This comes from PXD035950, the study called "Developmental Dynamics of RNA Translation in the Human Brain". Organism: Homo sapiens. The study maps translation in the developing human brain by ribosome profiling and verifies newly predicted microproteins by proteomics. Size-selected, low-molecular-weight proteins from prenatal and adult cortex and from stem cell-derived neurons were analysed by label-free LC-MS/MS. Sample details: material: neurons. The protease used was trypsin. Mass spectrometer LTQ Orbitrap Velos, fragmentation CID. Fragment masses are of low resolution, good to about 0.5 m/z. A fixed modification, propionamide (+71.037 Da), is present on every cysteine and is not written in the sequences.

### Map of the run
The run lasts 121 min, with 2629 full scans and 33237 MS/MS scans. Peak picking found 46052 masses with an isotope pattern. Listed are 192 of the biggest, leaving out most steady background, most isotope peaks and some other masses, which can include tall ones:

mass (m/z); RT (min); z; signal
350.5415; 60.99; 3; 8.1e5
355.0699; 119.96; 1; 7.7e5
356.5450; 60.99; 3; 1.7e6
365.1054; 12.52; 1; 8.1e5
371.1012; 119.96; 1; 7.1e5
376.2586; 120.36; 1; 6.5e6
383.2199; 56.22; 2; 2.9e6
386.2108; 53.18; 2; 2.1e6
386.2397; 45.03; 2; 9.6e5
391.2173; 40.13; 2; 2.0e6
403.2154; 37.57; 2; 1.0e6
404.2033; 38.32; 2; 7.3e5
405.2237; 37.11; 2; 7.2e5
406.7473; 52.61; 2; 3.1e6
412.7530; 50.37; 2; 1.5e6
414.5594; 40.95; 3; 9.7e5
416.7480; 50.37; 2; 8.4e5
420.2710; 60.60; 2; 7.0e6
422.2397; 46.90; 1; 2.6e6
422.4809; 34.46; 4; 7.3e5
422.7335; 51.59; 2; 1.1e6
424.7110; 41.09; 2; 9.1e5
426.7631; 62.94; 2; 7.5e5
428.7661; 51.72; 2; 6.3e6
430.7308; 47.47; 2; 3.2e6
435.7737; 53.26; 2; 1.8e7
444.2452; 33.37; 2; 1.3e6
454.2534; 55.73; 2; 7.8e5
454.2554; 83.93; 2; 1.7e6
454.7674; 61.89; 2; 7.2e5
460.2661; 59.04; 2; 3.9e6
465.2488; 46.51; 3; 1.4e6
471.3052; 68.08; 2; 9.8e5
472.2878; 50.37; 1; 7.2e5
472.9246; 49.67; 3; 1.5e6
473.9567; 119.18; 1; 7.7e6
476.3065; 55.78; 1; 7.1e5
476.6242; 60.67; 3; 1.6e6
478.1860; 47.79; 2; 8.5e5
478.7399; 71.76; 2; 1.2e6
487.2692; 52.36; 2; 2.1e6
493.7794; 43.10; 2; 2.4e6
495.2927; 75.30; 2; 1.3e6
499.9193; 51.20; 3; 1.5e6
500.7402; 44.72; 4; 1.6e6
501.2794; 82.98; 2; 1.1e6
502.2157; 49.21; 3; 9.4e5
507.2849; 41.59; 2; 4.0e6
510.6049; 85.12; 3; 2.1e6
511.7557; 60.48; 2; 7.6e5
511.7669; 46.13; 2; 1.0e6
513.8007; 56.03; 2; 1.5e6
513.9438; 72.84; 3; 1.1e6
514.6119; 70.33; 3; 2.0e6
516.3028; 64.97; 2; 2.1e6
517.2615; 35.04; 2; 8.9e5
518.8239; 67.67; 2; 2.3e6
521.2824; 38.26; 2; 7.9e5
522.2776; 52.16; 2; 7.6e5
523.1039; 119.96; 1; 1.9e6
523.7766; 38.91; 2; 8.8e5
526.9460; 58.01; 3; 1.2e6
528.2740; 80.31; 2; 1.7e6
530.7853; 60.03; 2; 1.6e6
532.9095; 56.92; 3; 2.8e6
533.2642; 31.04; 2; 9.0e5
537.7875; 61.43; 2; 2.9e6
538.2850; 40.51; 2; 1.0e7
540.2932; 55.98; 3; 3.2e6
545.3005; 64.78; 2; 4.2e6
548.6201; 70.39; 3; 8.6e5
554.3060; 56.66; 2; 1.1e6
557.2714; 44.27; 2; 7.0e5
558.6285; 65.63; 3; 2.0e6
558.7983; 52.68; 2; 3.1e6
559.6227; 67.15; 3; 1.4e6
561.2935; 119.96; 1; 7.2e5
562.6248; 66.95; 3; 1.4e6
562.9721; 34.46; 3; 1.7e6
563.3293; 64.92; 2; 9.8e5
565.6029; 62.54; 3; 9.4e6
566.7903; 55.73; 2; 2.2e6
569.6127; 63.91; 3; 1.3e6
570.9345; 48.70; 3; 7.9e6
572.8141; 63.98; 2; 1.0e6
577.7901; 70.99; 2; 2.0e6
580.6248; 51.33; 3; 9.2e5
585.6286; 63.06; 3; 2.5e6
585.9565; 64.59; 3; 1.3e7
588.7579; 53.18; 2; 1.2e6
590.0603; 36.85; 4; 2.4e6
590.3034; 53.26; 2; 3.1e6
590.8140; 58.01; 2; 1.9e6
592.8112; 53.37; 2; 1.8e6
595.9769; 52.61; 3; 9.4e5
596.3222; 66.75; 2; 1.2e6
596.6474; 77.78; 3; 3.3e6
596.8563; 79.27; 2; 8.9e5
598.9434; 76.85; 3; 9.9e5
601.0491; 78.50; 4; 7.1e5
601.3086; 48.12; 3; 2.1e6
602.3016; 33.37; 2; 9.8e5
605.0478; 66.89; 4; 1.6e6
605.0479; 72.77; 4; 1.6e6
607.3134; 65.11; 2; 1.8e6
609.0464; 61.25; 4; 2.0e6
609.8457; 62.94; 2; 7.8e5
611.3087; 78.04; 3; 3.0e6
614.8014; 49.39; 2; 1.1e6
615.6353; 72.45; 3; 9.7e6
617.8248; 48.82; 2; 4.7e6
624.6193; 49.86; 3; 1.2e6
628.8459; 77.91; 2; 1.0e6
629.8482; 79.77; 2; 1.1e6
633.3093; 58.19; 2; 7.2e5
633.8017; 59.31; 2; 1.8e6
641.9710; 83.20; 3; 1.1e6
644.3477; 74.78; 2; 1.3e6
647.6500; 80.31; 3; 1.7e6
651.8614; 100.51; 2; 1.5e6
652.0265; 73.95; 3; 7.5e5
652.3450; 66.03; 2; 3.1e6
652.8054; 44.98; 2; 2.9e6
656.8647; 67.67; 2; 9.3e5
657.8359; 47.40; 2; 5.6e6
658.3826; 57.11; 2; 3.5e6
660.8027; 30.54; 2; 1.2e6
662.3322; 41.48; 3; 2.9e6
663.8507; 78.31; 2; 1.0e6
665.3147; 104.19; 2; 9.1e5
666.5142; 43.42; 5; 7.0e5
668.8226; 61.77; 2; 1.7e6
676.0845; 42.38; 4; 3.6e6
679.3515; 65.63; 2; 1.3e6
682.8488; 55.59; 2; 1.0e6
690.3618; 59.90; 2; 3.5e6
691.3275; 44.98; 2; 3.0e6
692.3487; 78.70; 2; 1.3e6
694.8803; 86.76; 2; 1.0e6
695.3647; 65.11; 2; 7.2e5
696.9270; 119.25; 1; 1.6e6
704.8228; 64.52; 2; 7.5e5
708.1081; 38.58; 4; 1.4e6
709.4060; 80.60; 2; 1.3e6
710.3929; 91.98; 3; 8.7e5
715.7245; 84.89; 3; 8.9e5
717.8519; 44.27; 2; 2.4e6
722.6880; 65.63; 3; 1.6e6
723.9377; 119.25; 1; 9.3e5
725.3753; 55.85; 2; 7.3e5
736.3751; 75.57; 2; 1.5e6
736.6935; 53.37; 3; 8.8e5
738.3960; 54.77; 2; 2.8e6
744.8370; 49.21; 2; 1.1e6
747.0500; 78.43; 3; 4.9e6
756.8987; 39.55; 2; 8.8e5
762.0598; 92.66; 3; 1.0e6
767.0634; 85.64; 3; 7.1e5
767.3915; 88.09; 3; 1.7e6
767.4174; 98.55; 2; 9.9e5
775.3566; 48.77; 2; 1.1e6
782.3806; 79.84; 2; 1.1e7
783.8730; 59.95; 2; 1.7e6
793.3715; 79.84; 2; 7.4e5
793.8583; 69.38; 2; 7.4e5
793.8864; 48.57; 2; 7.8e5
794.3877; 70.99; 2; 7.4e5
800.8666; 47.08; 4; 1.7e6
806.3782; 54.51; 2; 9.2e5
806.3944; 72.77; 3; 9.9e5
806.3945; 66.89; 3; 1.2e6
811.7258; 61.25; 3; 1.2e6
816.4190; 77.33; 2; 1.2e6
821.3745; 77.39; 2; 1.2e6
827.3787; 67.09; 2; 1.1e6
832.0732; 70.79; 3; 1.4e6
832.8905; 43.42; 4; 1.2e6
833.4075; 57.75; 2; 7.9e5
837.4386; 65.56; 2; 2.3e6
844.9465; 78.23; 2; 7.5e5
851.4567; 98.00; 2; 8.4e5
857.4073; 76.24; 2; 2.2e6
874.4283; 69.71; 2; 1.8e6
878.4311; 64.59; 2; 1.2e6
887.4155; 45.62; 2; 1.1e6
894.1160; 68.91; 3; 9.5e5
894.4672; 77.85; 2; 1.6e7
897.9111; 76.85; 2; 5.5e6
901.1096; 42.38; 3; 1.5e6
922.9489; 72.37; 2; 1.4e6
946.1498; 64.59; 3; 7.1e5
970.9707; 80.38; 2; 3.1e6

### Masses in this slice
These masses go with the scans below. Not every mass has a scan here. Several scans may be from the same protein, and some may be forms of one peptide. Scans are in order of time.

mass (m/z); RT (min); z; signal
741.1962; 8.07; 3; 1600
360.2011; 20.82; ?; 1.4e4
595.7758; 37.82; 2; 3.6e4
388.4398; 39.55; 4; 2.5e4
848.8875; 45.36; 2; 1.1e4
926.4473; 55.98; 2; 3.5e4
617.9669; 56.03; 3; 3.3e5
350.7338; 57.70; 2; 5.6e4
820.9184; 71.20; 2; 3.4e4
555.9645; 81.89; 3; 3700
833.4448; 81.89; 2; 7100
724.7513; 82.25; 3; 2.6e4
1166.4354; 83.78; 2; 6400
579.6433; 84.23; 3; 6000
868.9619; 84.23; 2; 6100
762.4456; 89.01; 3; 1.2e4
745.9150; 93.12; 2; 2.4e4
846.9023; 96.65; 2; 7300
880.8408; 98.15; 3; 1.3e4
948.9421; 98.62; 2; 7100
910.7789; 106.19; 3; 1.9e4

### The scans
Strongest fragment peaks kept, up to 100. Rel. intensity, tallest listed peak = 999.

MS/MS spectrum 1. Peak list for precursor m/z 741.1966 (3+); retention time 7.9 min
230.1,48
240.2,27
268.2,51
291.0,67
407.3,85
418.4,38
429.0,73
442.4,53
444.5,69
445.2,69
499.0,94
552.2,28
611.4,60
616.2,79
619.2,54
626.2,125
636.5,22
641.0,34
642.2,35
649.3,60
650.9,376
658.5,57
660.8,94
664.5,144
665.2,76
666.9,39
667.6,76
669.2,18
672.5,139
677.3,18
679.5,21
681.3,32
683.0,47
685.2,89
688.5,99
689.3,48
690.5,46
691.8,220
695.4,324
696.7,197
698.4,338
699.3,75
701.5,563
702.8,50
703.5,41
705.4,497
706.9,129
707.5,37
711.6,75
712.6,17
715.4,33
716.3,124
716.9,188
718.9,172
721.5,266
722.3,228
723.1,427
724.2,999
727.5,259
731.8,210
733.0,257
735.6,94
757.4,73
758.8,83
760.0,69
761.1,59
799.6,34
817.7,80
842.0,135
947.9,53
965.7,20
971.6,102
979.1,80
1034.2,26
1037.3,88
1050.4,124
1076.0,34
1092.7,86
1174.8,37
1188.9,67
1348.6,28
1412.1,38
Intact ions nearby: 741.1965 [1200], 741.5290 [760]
Matched peaks: none
Best hit: no confident match

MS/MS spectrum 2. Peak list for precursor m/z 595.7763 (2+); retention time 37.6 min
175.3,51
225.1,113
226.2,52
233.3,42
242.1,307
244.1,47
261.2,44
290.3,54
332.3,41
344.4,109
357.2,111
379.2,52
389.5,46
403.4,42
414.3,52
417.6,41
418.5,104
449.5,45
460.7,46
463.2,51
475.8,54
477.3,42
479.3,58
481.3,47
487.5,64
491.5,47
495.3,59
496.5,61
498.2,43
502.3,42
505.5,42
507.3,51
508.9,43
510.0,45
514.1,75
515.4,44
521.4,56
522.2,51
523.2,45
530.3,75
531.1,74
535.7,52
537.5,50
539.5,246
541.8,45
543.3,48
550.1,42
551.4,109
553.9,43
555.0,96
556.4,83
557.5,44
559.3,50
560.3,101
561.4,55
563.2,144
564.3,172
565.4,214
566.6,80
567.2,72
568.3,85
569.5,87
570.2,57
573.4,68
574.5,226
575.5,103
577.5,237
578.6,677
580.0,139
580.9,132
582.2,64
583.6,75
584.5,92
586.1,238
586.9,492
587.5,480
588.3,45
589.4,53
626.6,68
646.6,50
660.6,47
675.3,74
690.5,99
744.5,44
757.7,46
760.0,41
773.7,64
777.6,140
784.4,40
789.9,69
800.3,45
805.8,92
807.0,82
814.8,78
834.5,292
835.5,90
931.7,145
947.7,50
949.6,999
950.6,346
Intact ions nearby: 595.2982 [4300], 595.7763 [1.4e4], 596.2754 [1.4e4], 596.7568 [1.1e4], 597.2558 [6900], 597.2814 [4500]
Matched peaks: 175.3 = y1 +R, 290.3 = y2 +D, 418.5 = y3 +Q, 565.4 = y4 +F, 777.6 = y6 +PD, 834.5 = y7 +G, 949.6 = y8 +D, 539.5 = y9++ +Q, 242.1 = b2 +IQ, 357.2 = b3 +D, 414.3 = b4 +G, 626.6 = b6 +PD, 225.1 = b2-NH3, 586.9 = prec-H2O++, 566.6 = y4 M+1, 835.5 = y7 M+1, 950.6 = y8 M+1
Best hit: IQDGPDFQDR [99%]
From: Thioredoxin, mitochondrial (TXN2, Q99757)

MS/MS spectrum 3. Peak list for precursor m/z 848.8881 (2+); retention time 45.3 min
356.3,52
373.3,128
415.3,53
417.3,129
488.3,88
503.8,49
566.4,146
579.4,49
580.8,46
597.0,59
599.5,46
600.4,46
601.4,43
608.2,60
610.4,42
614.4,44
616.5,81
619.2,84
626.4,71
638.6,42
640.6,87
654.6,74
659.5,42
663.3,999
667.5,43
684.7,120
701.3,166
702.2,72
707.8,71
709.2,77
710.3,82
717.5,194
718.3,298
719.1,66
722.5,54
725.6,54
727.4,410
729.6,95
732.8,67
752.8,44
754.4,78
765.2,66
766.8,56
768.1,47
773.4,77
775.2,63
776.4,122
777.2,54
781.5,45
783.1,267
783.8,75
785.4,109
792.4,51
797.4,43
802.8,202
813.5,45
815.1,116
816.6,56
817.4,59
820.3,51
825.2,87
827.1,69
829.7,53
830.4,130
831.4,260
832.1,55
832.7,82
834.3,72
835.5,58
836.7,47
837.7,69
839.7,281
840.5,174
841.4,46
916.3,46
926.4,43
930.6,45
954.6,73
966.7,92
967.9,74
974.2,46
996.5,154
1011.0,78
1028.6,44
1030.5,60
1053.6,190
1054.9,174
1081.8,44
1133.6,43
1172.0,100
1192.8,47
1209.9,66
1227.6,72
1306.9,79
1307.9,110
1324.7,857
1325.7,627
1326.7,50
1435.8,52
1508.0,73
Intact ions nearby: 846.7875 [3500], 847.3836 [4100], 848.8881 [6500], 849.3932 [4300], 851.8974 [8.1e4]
Matched peaks: 488.3 = y4, 616.5 = y5 +K, 996.5 = y9, 1053.6 = y10 +G, 1227.6 = y11 +C, 1324.7 = y12 +P, 663.3 = y12++, 373.3 = b3 +MLQ, 701.3 = b6 +PCG, 966.7 = b9 +PPA, 1081.8 = b10 +D, 783.1 = b14++, 785.4 = y7-NH3, 356.3 = b3-NH3, 626.4 = b5-H2O, 781.5 = b7-NH3, 1192.8 = b11-NH3, 702.2 = b6 M+1, 1325.7 = y12 M+1
Best hit: MLQPCGPPADKPEEN [99%]
From: Splicing factor 3B subunit 5 (SF3B5, Q9BWJ5)

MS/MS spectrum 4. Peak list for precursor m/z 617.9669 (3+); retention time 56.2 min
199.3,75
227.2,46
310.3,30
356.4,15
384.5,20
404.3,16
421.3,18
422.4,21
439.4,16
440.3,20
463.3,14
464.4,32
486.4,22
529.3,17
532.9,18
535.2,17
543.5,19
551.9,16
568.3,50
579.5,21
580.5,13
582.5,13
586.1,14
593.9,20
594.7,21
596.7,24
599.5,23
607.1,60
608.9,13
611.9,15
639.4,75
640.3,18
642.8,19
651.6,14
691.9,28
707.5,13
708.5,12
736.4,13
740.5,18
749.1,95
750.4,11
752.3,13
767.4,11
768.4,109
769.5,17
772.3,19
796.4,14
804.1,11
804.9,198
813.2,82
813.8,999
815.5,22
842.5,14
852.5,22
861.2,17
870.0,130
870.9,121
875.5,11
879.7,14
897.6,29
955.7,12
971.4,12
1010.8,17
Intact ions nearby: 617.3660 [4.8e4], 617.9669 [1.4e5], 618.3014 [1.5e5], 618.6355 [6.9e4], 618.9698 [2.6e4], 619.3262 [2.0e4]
Matched peaks: 310.3 = y2 +YK, 568.3 = y4 +EE, 639.4 = y5 +A, 768.4 = y6 +E, 897.6 = y7 +E, 691.9 = y11++, 749.1 = y12++ +N, 813.8 = y13++ +E, 870.0 = y14++ +L, 227.2 = b2 +IL, 599.5 = b5 +ENE, 199.3 = a2, 640.3 = y5 M+1, 769.5 = y6 M+1
Best hit: ILENEKDLEEAEEYK [99%]
From: Tubulin-specific chaperone A (TBCA, O75347)

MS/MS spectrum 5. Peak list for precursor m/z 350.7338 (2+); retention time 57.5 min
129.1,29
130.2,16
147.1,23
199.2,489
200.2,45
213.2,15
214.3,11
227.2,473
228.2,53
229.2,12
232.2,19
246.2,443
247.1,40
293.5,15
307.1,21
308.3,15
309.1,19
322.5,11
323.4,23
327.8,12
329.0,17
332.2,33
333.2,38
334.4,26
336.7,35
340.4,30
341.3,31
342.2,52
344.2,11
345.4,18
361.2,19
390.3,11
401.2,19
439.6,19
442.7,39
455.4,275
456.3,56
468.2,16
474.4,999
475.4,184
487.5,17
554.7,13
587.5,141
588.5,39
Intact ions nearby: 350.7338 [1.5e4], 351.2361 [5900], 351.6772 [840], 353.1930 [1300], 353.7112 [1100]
Matched peaks: 474.4 = y5, 587.5 = y6 +L, 227.2 = b2 +LL, 340.4 = b3 +I, 199.2 = a2, 475.4 = y5 M+1, 588.5 = y6 M+1
Best hit: LLIVGSV [40%]; or ILLVGSV [40%]; or something else [20%]
From: Choline transporter-like protein 2 (SLC44A2, Q8IWA5) (or a close relative), if the peptide is right

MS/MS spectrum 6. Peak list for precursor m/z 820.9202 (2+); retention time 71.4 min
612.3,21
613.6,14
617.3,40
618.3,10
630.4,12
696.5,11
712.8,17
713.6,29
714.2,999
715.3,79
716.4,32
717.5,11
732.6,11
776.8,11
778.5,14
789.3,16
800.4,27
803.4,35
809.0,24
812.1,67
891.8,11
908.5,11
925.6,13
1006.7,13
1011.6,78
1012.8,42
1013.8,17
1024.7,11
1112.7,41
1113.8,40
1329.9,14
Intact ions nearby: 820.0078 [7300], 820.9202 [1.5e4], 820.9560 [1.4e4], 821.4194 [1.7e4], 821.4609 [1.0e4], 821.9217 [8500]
Matched peaks: 617.3 = y5, 716.4 = y6 +V, 1011.6 = y9 +PVV, 1112.7 = y10 +T, 925.6 = b9, 1024.7 = b10 +V, 612.3 = b6-H2O, 812.1 = prec-H2O++, 618.3 = y5 M+1, 717.5 = y6 M+1, 1012.8 = y9 M+1
Best hit: VVNSETPVVVDFHAQ [85%]; or something else [15%]
From: Thioredoxin, mitochondrial (TXN2, Q99757)

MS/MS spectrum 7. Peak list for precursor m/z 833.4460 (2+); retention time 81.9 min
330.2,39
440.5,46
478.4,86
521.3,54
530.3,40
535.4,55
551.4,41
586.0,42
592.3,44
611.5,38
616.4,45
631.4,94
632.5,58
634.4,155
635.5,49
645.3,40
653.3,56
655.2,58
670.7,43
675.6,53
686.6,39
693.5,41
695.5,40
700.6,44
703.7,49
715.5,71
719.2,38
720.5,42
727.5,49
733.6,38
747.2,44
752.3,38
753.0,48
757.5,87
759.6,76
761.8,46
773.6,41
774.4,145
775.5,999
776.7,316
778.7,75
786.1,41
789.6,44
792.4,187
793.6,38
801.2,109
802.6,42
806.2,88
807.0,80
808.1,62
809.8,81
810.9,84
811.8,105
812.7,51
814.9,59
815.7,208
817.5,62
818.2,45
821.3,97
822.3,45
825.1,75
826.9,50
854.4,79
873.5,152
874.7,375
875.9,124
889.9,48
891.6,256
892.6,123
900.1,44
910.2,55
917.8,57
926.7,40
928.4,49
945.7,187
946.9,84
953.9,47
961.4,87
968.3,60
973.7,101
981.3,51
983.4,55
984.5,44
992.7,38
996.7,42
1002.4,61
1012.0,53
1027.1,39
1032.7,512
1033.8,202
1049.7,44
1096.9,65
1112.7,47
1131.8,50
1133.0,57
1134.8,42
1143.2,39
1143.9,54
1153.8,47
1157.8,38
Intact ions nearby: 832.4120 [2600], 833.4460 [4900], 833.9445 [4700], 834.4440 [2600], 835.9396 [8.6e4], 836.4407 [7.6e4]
Matched peaks: 478.4 = y4, 775.5 = y7 +PTV, 874.7 = y8 +V, 945.7 = y9 +A, 1032.7 = y10 +S, 1131.8 = y11 +V, 535.4 = b4, 634.4 = b5 +V, 792.4 = b7 +SA, 891.6 = b8 +V, 757.5 = y7-H2O, 616.4 = b5-H2O, 873.5 = b8-H2O, 693.5 = a6, 635.5 = b5 M+1, 776.7 = y7 M+1, 793.6 = b7 M+1, 875.9 = y8 M+1, 892.6 = b8 M+1, 1033.8 = y10 M+1
Best hit: IEYEVSAVPTVLAM(ox)K [98%]
From: Thioredoxin, mitochondrial (TXN2, Q99757)

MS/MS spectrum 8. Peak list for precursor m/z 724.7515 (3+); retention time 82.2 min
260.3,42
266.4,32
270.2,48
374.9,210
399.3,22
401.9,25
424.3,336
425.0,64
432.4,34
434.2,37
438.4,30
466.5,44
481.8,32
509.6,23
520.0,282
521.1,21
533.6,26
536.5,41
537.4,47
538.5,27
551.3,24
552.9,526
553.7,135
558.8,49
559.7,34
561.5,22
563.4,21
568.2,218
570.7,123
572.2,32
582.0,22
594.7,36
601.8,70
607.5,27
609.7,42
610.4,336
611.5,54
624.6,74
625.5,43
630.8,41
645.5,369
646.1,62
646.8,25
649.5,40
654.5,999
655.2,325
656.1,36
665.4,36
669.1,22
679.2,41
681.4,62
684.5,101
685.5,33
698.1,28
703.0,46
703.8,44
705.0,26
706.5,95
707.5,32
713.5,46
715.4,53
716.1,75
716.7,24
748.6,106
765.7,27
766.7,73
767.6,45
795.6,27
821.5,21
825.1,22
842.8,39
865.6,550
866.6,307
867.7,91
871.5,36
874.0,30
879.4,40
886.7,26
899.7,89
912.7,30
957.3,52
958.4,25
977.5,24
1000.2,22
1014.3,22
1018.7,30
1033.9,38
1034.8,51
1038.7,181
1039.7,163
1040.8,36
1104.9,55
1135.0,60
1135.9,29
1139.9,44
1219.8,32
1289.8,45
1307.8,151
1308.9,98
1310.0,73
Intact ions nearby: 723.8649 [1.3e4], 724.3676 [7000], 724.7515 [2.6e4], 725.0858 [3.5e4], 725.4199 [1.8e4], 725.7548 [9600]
Matched peaks: 260.3 = y2 +LK, 684.5 = y6, 1038.7 = y9 +PEQ, 520.0 = y9++, 570.7 = y10++ +T, 1307.8 = y12 +PA, 654.5 = y12++, 665.4 = b6, 865.6 = b8 +TV, 568.2 = b11++ +PAT, 899.7 = b17++, 645.5 = y12-H2O++, 748.6 = b7-H2O, 374.9 = b7-H2O++, 685.5 = y6 M+1, 866.6 = b8 M+1, 1308.9 = y12 M+1
Best hit: RPLVQATVPATPEQPVLDLK [99%]
From: Putative cytochrome b-c1 complex subunit Rieske-like protein 1 (UQCRFS1P1, P0C7P4) (or a close relative)

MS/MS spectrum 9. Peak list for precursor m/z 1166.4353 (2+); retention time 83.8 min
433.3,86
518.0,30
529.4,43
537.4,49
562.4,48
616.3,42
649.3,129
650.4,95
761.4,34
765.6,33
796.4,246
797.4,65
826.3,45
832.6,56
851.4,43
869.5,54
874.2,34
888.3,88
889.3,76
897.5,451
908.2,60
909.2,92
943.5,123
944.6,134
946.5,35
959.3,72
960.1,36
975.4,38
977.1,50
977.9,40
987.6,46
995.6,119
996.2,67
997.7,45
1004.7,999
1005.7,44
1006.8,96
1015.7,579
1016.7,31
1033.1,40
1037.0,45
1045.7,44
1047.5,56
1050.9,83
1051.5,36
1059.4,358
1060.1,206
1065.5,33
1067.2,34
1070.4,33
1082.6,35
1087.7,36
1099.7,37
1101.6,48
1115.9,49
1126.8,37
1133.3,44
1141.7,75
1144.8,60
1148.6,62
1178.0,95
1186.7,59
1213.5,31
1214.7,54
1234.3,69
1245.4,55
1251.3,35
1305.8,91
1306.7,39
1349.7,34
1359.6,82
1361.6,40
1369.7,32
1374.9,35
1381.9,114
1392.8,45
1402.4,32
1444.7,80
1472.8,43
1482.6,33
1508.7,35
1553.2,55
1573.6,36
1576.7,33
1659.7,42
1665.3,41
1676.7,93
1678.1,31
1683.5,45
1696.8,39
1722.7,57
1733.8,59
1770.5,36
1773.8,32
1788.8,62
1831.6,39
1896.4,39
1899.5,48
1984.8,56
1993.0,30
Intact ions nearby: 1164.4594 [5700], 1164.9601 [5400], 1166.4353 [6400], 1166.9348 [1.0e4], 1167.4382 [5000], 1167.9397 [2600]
Matched peaks: none
Best hit: no confident match

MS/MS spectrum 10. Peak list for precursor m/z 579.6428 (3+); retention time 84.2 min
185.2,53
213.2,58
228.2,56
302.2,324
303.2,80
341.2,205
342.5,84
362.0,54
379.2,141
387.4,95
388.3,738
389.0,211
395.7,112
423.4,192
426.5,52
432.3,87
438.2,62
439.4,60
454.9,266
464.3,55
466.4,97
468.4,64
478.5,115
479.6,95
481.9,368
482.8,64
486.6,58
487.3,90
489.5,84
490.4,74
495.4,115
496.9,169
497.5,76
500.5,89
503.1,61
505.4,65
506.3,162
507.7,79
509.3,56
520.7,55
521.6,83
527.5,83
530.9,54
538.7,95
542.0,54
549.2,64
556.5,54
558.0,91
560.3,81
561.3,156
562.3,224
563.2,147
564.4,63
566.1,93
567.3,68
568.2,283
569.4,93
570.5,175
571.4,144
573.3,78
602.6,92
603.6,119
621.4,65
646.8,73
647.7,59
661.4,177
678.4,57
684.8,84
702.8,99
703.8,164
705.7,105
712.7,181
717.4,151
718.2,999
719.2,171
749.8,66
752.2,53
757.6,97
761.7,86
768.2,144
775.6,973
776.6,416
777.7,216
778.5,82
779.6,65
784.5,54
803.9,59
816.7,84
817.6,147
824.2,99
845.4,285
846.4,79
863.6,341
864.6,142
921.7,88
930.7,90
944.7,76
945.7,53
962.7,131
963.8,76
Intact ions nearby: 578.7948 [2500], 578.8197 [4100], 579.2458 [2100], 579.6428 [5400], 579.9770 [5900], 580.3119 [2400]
Against scan 7, this peptide measures about 71.03 Da heavier. Recurring here: scan 7's y4 and y7. Moved by the same mass: scan 7's b7 to 863.6 (b8 here).
Matched peaks: 478.5 = y4, 678.4 = y6 +TV, 775.6 = y7 +P, 388.3 = y7++, 712.7 = y13++, 185.2 = b2 +AI, 863.6 = b8, 432.3 = b8++, 481.9 = b9++ +V, 560.3 = y5-NH3, 776.6 = y7 M+1, 864.6 = b8 M+1
Best hit: AIEYEVSAVPTVLAM(ox)K [98%]
From: Thioredoxin, mitochondrial (TXN2, Q99757)

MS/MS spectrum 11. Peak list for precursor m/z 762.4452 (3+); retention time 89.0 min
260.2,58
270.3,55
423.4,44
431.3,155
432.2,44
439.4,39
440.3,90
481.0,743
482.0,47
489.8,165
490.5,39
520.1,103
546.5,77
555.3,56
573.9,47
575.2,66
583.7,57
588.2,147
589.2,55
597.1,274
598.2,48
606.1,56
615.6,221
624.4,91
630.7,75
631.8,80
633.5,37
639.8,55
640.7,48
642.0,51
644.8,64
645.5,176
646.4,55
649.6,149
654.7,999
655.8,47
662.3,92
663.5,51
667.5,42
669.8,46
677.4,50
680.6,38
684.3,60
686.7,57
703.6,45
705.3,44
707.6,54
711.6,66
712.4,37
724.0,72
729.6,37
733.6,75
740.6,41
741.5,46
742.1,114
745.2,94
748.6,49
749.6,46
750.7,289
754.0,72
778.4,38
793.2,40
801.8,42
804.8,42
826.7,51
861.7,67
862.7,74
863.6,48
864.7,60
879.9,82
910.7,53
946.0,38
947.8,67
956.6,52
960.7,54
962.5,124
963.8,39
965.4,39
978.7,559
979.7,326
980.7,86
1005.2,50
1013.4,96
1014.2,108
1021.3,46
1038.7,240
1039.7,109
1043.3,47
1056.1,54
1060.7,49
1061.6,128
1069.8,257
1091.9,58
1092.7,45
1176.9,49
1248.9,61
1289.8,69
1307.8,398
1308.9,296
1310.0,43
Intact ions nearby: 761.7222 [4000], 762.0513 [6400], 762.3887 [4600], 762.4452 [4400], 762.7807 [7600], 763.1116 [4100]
Compared with scan 8, this peptide measures about 113.08 Da heavier. The peaks in common include that scan's y2, y9, y9++, y12 and y12++. Moved by the same mass, divided by the ion's charge: that scan's b6 to 778.4 (b7 here), b8 to 978.7 (b9 here), b11++ to 624.4 (b12++ here).
Matched peaks: 260.2 = y2 +LK, 1038.7 = y9, 520.1 = y9++, 606.1 = y11++ +AT, 1307.8 = y12 +P, 654.7 = y12++, 270.3 = b2 +LR, 707.6 = b6, 778.4 = b7 +A, 440.3 = b8++ +T, 978.7 = b9 +V, 489.8 = b9++, 624.4 = b12++ +PAT, 597.1 = y11-H2O++, 645.5 = y12-H2O++, 481.0 = b9-H2O++, 615.6 = b12-H2O++, 750.7 = a7, 1061.6 = b20-H2O++ or b20-NH3++, 979.7 = b9 M+1, 1039.7 = y9 M+1, 1308.9 = y12 M+1
Best hit: LRPLVQATVPATPEQPVLDLK [99%]
From: Putative cytochrome b-c1 complex subunit Rieske-like protein 1 (UQCRFS1P1, P0C7P4) (or a close relative)

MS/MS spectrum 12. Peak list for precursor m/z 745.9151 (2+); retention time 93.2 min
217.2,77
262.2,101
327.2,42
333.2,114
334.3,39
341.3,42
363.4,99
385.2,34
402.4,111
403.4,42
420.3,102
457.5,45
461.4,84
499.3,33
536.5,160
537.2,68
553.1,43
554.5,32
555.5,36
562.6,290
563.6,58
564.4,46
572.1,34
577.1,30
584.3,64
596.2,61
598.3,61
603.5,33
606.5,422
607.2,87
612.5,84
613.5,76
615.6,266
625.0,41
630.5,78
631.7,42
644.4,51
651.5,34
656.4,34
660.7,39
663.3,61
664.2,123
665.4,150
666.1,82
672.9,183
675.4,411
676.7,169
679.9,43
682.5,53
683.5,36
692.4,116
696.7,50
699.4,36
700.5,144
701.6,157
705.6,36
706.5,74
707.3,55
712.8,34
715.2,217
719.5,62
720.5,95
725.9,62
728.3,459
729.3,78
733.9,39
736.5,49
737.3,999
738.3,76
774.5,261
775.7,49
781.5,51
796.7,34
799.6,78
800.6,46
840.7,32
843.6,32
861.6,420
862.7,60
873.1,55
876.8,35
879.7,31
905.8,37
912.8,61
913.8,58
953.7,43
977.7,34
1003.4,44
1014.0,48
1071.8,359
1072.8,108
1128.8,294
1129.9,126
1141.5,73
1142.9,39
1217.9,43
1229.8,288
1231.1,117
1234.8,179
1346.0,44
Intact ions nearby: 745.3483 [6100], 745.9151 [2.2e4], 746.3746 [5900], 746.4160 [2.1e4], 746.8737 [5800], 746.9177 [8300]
Matched peaks: 333.2 = y3 +SVK, 461.4 = y4 +Q, 562.6 = y5 +T, 675.4 = y6 +L, 774.5 = y7 +V, 861.6 = y8 +S, 1071.8 = y10 +PL, 536.5 = y10++, 1128.8 = y11 +G, 1229.8 = y12 +T, 615.6 = y12++, 262.2 = b2 +FN, 363.4 = b3 +T, 420.3 = b4 +G, 630.5 = b6 +PL, 843.6 = y8-H2O, 606.5 = y12-H2O++, 402.4 = b4-H2O, 499.3 = b5-H2O, 612.5 = b6-H2O, 699.4 = b7-H2O, 700.5 = b7-NH3, 799.6 = b8-NH3, 737.3 = prec-H2O++, 563.6 = y5 M+1, 775.7 = y7 M+1, 800.6 = b8-NH3 M+1, 862.7 = y8 M+1, 1072.8 = y10 M+1, 1129.9 = y11 M+1
Best hit: FNTGPLSVLTQSVK [99%]
From: Small nuclear ribonucleoprotein Sm D2 (SNRPD2, P62316)

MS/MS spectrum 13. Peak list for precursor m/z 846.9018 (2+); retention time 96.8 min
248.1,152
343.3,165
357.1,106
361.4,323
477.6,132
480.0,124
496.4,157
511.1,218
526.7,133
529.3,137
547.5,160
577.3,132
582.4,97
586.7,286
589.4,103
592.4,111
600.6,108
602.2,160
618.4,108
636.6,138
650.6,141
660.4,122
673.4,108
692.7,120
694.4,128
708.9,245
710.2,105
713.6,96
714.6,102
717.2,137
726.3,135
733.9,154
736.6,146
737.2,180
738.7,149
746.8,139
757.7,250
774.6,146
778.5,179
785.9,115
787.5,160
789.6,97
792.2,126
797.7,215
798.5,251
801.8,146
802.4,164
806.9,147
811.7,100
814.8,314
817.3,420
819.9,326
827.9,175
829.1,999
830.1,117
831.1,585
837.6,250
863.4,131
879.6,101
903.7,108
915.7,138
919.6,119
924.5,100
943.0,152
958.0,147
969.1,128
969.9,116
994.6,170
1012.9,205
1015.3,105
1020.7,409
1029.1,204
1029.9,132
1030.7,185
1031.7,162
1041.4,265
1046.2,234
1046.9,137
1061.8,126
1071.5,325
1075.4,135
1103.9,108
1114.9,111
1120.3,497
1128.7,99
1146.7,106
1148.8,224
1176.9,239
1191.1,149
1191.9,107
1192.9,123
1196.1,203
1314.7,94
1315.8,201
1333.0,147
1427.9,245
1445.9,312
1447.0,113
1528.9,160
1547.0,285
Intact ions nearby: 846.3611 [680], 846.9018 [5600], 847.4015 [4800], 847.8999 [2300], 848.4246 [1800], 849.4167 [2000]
Matched peaks: 361.4 = y3 +LTQ, 547.5 = y5 +SV, 757.7 = y7 +PL, 814.8 = y8 +G, 915.7 = y9 +T, 1176.9 = y11 +FN, 778.5 = b6, 879.6 = b7 +T, 1146.7 = b10 +GPL, 1333.0 = b12 +SV, 1445.9 = b13 +L, 1547.0 = b14 +T, 797.7 = y8-NH3, 919.6 = b8-NH3, 1128.7 = b10-H2O, 1314.7 = b12-H2O, 1315.8 = b12-NH3, 1427.9 = b13-H2O, 1528.9 = b14-H2O, 1447.0 = b13 M+1
Best hit: EEEEFNTGPLSVLTQ [99%]
From: Small nuclear ribonucleoprotein Sm D2 (SNRPD2, P62316)

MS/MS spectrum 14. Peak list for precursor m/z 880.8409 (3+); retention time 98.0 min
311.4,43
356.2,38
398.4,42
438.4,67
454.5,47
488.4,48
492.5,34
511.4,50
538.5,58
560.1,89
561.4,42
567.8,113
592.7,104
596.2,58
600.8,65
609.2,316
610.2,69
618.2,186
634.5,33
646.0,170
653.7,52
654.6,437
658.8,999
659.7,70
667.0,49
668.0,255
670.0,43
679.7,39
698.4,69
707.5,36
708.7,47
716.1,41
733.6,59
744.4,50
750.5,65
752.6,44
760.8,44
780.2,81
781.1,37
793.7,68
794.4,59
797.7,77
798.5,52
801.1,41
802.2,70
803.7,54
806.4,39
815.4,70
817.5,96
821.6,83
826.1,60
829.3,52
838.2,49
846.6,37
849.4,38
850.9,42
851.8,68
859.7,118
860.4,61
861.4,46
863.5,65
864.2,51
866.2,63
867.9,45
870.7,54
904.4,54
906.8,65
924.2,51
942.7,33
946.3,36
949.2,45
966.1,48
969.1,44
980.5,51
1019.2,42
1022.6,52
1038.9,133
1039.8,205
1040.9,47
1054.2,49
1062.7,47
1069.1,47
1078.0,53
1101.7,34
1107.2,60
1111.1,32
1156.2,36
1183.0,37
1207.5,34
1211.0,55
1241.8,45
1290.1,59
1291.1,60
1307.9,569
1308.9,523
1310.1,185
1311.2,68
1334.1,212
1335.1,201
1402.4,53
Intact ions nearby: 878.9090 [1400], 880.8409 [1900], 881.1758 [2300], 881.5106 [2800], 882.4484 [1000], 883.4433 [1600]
Relative to scan 11, the neutral mass is about 355.19 Da heavier. The peaks in common include that scan's y9, y12 and y12++. Shifted by that mass, divided by the ion's charge: scan 11's b6 to 1062.7 (b11 here), b8++ to 618.2 (b13++ here), b9 to 1334.1 (b14 here).
Matched peaks: 1038.9 = y9, 1211.0 = y11 +AT, 1307.9 = y12 +P, 654.6 = y12++, 1062.7 = b11, 567.8 = b12++ +A, 618.2 = b13++ +T, 1334.1 = b14 +V, 609.2 = b13-H2O++, 658.8 = b14-H2O++, 1308.9 = y12 M+1, 1335.1 = b14 M+1
Best hit: GVAGALRPLVQATVPATPEQPVLDLK [80%]; or something else [20%]
From: Putative cytochrome b-c1 complex subunit Rieske-like protein 1 (UQCRFS1P1, P0C7P4) (or a close relative), if the peptide is right

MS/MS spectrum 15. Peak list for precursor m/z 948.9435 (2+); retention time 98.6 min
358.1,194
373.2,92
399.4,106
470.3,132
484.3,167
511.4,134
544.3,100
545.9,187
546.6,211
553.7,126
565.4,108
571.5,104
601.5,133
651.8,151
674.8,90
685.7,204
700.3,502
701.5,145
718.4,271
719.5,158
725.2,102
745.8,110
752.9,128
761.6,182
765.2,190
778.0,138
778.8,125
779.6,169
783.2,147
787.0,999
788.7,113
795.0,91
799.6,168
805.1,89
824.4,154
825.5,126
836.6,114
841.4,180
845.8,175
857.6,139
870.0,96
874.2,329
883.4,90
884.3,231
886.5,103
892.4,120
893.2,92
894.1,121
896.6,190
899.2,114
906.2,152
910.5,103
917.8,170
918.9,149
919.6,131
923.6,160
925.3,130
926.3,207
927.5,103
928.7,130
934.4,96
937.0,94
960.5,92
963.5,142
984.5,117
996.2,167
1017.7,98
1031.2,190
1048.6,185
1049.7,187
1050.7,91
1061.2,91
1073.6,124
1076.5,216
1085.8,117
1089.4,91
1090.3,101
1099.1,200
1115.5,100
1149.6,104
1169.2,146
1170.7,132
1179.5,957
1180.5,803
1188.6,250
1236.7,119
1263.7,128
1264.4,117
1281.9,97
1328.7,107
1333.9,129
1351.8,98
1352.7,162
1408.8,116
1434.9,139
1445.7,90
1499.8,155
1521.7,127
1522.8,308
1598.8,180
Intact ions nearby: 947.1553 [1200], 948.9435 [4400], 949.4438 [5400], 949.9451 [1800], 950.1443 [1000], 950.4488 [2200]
Matched peaks: 824.4 = y7, 1179.5 = y10 +PEE, 399.4 = b4, 571.5 = b6 +GD, 718.4 = b7 +F, 1073.6 = b10 +PEE, 1188.6 = b11 +D, 1408.8 = b13 +YG, 1521.7 = b14 +L, 700.3 = b7-H2O, 701.5 = b7-H2O M+1, 719.5 = b7 M+1, 1180.5 = y10 M+1
Best hit: VVTVGDFPEEDYGLDEI [99%]
From: Tubulin-folding cofactor B (TBCB, Q99426)

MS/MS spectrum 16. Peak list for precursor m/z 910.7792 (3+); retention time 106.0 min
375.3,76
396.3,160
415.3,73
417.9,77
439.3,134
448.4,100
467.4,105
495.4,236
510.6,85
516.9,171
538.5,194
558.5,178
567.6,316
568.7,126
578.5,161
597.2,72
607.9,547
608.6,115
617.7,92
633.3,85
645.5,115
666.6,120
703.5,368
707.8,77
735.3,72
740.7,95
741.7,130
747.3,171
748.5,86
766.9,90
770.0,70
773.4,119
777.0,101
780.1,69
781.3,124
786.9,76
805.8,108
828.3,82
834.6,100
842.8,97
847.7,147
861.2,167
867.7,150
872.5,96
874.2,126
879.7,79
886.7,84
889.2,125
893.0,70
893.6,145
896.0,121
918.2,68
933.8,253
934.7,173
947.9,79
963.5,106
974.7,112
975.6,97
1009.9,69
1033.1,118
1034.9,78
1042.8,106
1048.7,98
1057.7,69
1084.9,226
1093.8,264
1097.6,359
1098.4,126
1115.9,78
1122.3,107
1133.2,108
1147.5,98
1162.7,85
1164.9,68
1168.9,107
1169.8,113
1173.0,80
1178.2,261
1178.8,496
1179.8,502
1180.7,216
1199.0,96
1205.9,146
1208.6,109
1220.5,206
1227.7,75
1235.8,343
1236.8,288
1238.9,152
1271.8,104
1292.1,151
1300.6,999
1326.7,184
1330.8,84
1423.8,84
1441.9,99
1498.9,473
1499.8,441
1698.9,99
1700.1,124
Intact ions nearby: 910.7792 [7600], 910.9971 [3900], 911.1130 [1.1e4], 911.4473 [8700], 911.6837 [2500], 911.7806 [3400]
Matched peaks: 1179.8 = y10, 1326.7 = y11 +F, 1441.9 = y12 +D, 1498.9 = y13 +G, 1698.9 = y15 +TV, 1220.5 = y22++, 439.3 = b4, 538.5 = b5 +V, 666.6 = b6 +K, 834.6 = b8 +PA, 417.9 = b8++, 933.8 = b9 +V, 467.4 = b9++, 516.9 = b10++ +V, 567.6 = b11++ +T, 645.5 = b13++ +VG, 1235.8 = b23++, 1300.6 = b24++ +E, 1423.8 = y12-H2O, 1115.9 = b11-H2O, 934.7 = b9 M+1, 1180.7 = y10 M+1, 1499.8 = y13 M+1, 1700.1 = y15 M+1
Best hit: YGAFVKPAVVTVGDFPEEDYGLDEI [99%]
From: Tubulin-folding cofactor B (TBCB, Q99426)

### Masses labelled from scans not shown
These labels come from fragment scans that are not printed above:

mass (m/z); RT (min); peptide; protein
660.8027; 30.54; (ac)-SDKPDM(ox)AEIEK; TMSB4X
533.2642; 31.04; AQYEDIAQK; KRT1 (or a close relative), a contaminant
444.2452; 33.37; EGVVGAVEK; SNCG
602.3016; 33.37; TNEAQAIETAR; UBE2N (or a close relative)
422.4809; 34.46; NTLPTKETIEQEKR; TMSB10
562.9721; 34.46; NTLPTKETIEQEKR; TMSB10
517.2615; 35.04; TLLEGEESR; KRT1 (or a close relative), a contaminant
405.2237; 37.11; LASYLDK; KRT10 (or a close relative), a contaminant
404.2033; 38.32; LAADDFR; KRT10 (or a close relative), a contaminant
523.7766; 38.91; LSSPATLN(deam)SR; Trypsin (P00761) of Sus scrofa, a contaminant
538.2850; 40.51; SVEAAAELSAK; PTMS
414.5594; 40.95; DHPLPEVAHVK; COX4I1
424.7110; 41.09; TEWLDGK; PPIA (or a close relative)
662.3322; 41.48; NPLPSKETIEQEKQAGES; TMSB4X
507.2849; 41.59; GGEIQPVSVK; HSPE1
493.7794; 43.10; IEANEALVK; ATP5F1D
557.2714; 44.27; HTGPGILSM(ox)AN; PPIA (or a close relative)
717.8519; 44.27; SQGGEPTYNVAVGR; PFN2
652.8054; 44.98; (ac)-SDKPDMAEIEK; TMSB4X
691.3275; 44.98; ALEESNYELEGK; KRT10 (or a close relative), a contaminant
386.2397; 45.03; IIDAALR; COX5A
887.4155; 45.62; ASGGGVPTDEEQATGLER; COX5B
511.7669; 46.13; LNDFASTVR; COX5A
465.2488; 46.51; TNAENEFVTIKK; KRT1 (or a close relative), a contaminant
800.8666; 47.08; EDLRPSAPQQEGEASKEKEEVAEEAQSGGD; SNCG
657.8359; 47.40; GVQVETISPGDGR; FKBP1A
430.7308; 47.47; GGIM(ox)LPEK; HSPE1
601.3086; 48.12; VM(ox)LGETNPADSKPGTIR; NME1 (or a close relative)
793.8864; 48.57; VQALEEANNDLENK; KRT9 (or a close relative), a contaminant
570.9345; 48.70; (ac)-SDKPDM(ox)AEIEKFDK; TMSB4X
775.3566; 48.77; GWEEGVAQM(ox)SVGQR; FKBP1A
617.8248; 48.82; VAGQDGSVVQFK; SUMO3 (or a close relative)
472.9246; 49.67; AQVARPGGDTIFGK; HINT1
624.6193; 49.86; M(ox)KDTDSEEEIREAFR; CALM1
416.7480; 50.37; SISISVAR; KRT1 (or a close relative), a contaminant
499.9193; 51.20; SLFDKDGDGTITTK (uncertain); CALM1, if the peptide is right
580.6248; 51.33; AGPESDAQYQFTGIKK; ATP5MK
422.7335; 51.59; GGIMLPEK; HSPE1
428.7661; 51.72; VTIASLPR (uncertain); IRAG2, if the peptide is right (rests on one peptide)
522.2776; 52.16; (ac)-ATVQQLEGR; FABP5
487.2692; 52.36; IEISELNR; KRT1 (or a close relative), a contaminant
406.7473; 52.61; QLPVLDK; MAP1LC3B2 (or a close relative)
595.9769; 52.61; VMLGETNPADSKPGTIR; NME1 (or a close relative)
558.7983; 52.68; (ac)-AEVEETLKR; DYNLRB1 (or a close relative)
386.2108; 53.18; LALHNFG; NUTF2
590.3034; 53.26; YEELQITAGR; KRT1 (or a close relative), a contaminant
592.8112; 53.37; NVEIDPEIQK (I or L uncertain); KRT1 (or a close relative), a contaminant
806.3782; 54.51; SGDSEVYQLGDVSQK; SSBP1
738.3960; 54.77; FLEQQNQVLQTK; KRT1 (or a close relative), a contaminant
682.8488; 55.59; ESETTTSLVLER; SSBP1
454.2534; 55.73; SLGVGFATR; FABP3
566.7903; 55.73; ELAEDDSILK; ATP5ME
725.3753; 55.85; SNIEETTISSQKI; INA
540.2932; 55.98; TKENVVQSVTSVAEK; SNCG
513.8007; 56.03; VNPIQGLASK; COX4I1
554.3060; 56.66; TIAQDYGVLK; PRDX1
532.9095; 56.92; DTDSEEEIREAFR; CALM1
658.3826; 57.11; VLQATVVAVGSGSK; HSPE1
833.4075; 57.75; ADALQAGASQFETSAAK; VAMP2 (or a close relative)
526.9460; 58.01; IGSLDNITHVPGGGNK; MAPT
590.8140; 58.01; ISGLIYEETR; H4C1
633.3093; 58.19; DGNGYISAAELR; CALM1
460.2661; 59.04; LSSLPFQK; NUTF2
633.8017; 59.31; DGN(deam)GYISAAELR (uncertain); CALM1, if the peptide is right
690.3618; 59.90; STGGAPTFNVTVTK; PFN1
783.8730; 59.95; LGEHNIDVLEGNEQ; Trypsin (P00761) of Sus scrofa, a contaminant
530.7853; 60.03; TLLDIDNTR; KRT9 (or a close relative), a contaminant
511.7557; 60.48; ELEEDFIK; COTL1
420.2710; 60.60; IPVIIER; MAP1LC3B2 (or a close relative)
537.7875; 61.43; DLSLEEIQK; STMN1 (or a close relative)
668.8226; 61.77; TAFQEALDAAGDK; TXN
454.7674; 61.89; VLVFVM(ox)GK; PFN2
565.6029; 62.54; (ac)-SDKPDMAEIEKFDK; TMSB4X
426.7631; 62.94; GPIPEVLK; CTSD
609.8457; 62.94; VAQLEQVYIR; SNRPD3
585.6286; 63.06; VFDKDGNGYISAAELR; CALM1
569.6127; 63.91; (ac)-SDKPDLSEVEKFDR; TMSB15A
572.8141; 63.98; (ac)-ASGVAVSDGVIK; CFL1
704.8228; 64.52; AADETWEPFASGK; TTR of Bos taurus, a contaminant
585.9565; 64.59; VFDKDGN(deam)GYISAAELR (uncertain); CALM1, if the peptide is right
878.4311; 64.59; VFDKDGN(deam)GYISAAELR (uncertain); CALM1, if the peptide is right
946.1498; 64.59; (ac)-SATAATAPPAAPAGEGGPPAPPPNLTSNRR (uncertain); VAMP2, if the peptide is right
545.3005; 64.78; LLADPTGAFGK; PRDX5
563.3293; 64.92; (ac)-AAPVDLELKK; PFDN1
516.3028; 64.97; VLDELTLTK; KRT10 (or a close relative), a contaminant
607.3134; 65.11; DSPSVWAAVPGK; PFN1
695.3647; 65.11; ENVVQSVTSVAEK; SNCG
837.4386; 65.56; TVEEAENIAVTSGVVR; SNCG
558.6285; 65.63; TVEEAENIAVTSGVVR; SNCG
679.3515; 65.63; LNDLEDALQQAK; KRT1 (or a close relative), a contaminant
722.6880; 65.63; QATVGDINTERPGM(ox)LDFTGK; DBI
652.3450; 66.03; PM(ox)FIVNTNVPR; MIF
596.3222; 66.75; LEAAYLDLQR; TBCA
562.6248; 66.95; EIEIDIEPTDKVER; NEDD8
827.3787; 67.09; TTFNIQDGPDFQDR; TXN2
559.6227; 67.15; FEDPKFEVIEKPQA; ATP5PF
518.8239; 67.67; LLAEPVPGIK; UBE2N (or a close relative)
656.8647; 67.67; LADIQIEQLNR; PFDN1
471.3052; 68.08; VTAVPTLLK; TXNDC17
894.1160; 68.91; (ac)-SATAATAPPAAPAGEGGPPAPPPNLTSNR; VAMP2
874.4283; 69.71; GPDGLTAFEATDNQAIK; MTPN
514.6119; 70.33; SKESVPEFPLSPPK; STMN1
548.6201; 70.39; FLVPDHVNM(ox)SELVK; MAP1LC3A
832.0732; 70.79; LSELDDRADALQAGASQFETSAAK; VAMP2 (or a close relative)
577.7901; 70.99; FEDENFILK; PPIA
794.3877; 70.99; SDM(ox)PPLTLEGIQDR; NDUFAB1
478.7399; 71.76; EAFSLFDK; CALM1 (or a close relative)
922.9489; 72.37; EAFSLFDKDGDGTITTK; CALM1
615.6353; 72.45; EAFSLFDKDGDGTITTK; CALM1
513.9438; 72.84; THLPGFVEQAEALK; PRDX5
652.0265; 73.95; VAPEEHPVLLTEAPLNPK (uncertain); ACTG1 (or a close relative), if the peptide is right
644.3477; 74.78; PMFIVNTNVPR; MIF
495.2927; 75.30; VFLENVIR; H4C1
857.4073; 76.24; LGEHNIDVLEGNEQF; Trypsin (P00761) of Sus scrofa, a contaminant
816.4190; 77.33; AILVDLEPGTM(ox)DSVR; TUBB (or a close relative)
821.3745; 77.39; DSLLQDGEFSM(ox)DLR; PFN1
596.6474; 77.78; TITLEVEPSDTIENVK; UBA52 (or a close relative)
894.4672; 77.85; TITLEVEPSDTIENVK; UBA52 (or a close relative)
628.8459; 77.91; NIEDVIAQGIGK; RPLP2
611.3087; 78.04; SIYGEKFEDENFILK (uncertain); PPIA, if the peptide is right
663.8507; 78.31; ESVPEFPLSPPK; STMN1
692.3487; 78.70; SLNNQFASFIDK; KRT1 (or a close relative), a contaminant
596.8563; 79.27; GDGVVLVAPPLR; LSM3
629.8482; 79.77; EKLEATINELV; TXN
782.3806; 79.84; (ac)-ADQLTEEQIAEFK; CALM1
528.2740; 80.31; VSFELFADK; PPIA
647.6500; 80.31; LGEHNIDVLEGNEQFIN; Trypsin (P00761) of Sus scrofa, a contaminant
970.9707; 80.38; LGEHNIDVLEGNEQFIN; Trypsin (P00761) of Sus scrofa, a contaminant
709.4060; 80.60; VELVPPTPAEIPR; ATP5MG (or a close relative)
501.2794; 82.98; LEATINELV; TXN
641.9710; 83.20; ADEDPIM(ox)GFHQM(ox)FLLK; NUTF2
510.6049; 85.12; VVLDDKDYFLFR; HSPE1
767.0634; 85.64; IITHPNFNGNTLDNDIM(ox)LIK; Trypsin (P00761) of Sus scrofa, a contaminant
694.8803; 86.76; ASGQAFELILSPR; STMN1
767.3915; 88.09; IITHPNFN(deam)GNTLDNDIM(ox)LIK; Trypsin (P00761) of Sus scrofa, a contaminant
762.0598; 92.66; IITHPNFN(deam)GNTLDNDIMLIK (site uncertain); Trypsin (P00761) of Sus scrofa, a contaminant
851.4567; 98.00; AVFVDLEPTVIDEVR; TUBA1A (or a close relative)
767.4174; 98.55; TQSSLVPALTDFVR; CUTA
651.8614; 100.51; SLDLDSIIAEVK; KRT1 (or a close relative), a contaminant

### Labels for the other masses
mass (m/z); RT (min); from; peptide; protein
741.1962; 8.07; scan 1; not assigned; -
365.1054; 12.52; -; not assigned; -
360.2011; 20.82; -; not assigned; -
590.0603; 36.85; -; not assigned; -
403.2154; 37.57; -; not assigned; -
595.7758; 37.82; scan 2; IQDGPDFQDR; TXN2
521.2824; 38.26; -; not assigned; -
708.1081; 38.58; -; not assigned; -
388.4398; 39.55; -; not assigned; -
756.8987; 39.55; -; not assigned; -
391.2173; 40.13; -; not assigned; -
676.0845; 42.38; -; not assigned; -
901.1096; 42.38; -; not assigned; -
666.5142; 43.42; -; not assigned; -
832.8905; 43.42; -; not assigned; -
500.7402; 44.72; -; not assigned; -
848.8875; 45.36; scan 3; MLQPCGPPADKPEEN; SF3B5
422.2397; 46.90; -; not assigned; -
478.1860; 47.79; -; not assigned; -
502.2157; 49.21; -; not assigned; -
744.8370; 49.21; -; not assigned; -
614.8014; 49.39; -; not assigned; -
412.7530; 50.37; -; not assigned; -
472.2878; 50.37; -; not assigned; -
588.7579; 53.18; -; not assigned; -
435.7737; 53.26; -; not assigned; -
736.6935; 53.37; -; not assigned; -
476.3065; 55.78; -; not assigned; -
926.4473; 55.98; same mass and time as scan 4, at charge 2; ILENEKDLEEAEEYK; TBCA
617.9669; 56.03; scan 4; ILENEKDLEEAEEYK; TBCA
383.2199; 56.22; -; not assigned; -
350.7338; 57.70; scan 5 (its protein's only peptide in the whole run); LLIVGSV (only a guess); SLC44A2 (or a close relative), if the peptide is right (rests on one peptide)
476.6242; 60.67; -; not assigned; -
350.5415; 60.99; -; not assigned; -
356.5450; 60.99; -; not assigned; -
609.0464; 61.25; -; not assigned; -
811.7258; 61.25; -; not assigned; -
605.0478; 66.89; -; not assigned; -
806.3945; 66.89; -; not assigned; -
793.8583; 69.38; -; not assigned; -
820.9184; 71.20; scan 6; VVNSETPVVVDFHAQ; TXN2
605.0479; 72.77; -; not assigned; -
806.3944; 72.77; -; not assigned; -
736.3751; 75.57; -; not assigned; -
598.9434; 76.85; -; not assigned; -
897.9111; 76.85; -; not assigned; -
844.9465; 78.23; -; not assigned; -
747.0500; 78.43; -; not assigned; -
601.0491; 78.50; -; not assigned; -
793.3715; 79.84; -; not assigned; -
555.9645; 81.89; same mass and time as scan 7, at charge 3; IEYEVSAVPTVLAM(ox)K; TXN2
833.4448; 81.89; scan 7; IEYEVSAVPTVLAM(ox)K; TXN2
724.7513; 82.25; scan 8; RPLVQATVPATPEQPVLDLK; UQCRFS1P1 (or a close relative)
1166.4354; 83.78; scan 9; not assigned; -
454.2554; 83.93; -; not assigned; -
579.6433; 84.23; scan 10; AIEYEVSAVPTVLAM(ox)K; TXN2
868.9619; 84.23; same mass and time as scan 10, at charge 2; AIEYEVSAVPTVLAM(ox)K; TXN2
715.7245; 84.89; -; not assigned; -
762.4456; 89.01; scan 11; LRPLVQATVPATPEQPVLDLK; UQCRFS1P1 (or a close relative)
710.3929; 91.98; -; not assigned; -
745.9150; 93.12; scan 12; FNTGPLSVLTQSVK; SNRPD2
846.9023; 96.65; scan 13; EEEEFNTGPLSVLTQ; SNRPD2
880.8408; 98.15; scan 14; GVAGALRPLVQATVPATPEQPVLDLK (uncertain); UQCRFS1P1 (or a close relative), if the peptide is right
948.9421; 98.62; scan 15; VVTVGDFPEEDYGLDEI; TBCB
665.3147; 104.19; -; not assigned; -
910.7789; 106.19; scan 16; YGAFVKPAVVTVGDFPEEDYGLDEI; TBCB
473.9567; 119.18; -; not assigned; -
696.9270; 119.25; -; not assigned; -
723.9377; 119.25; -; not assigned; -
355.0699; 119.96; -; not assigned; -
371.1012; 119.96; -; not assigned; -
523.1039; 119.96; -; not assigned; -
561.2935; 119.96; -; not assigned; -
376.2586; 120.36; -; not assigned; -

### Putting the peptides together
- Scans 2, 6, 7 and 10: 4 peptides of Thioredoxin, mitochondrial (TXN2, Q99757). These scans cover residues 64-88 and 125-140 of its 166 residues.
- Scans 8 and 11: 2 peptides of Putative cytochrome b-c1 complex subunit Rieske-like protein 1 (UQCRFS1P1, P0C7P4). These scans cover residues 35-55 of its 283 residues. Each could also come from a close relative. Scan 14 may belong here too.
- Scans 12 and 13: 2 peptides of Small nuclear ribonucleoprotein Sm D2 (SNRPD2, P62316). These scans cover residues 20-37 of its 118 residues.
- Scans 15 and 16: 2 peptides of Tubulin-folding cofactor B (TBCB, Q99426). These scans cover residues 220-244 of its 244 residues.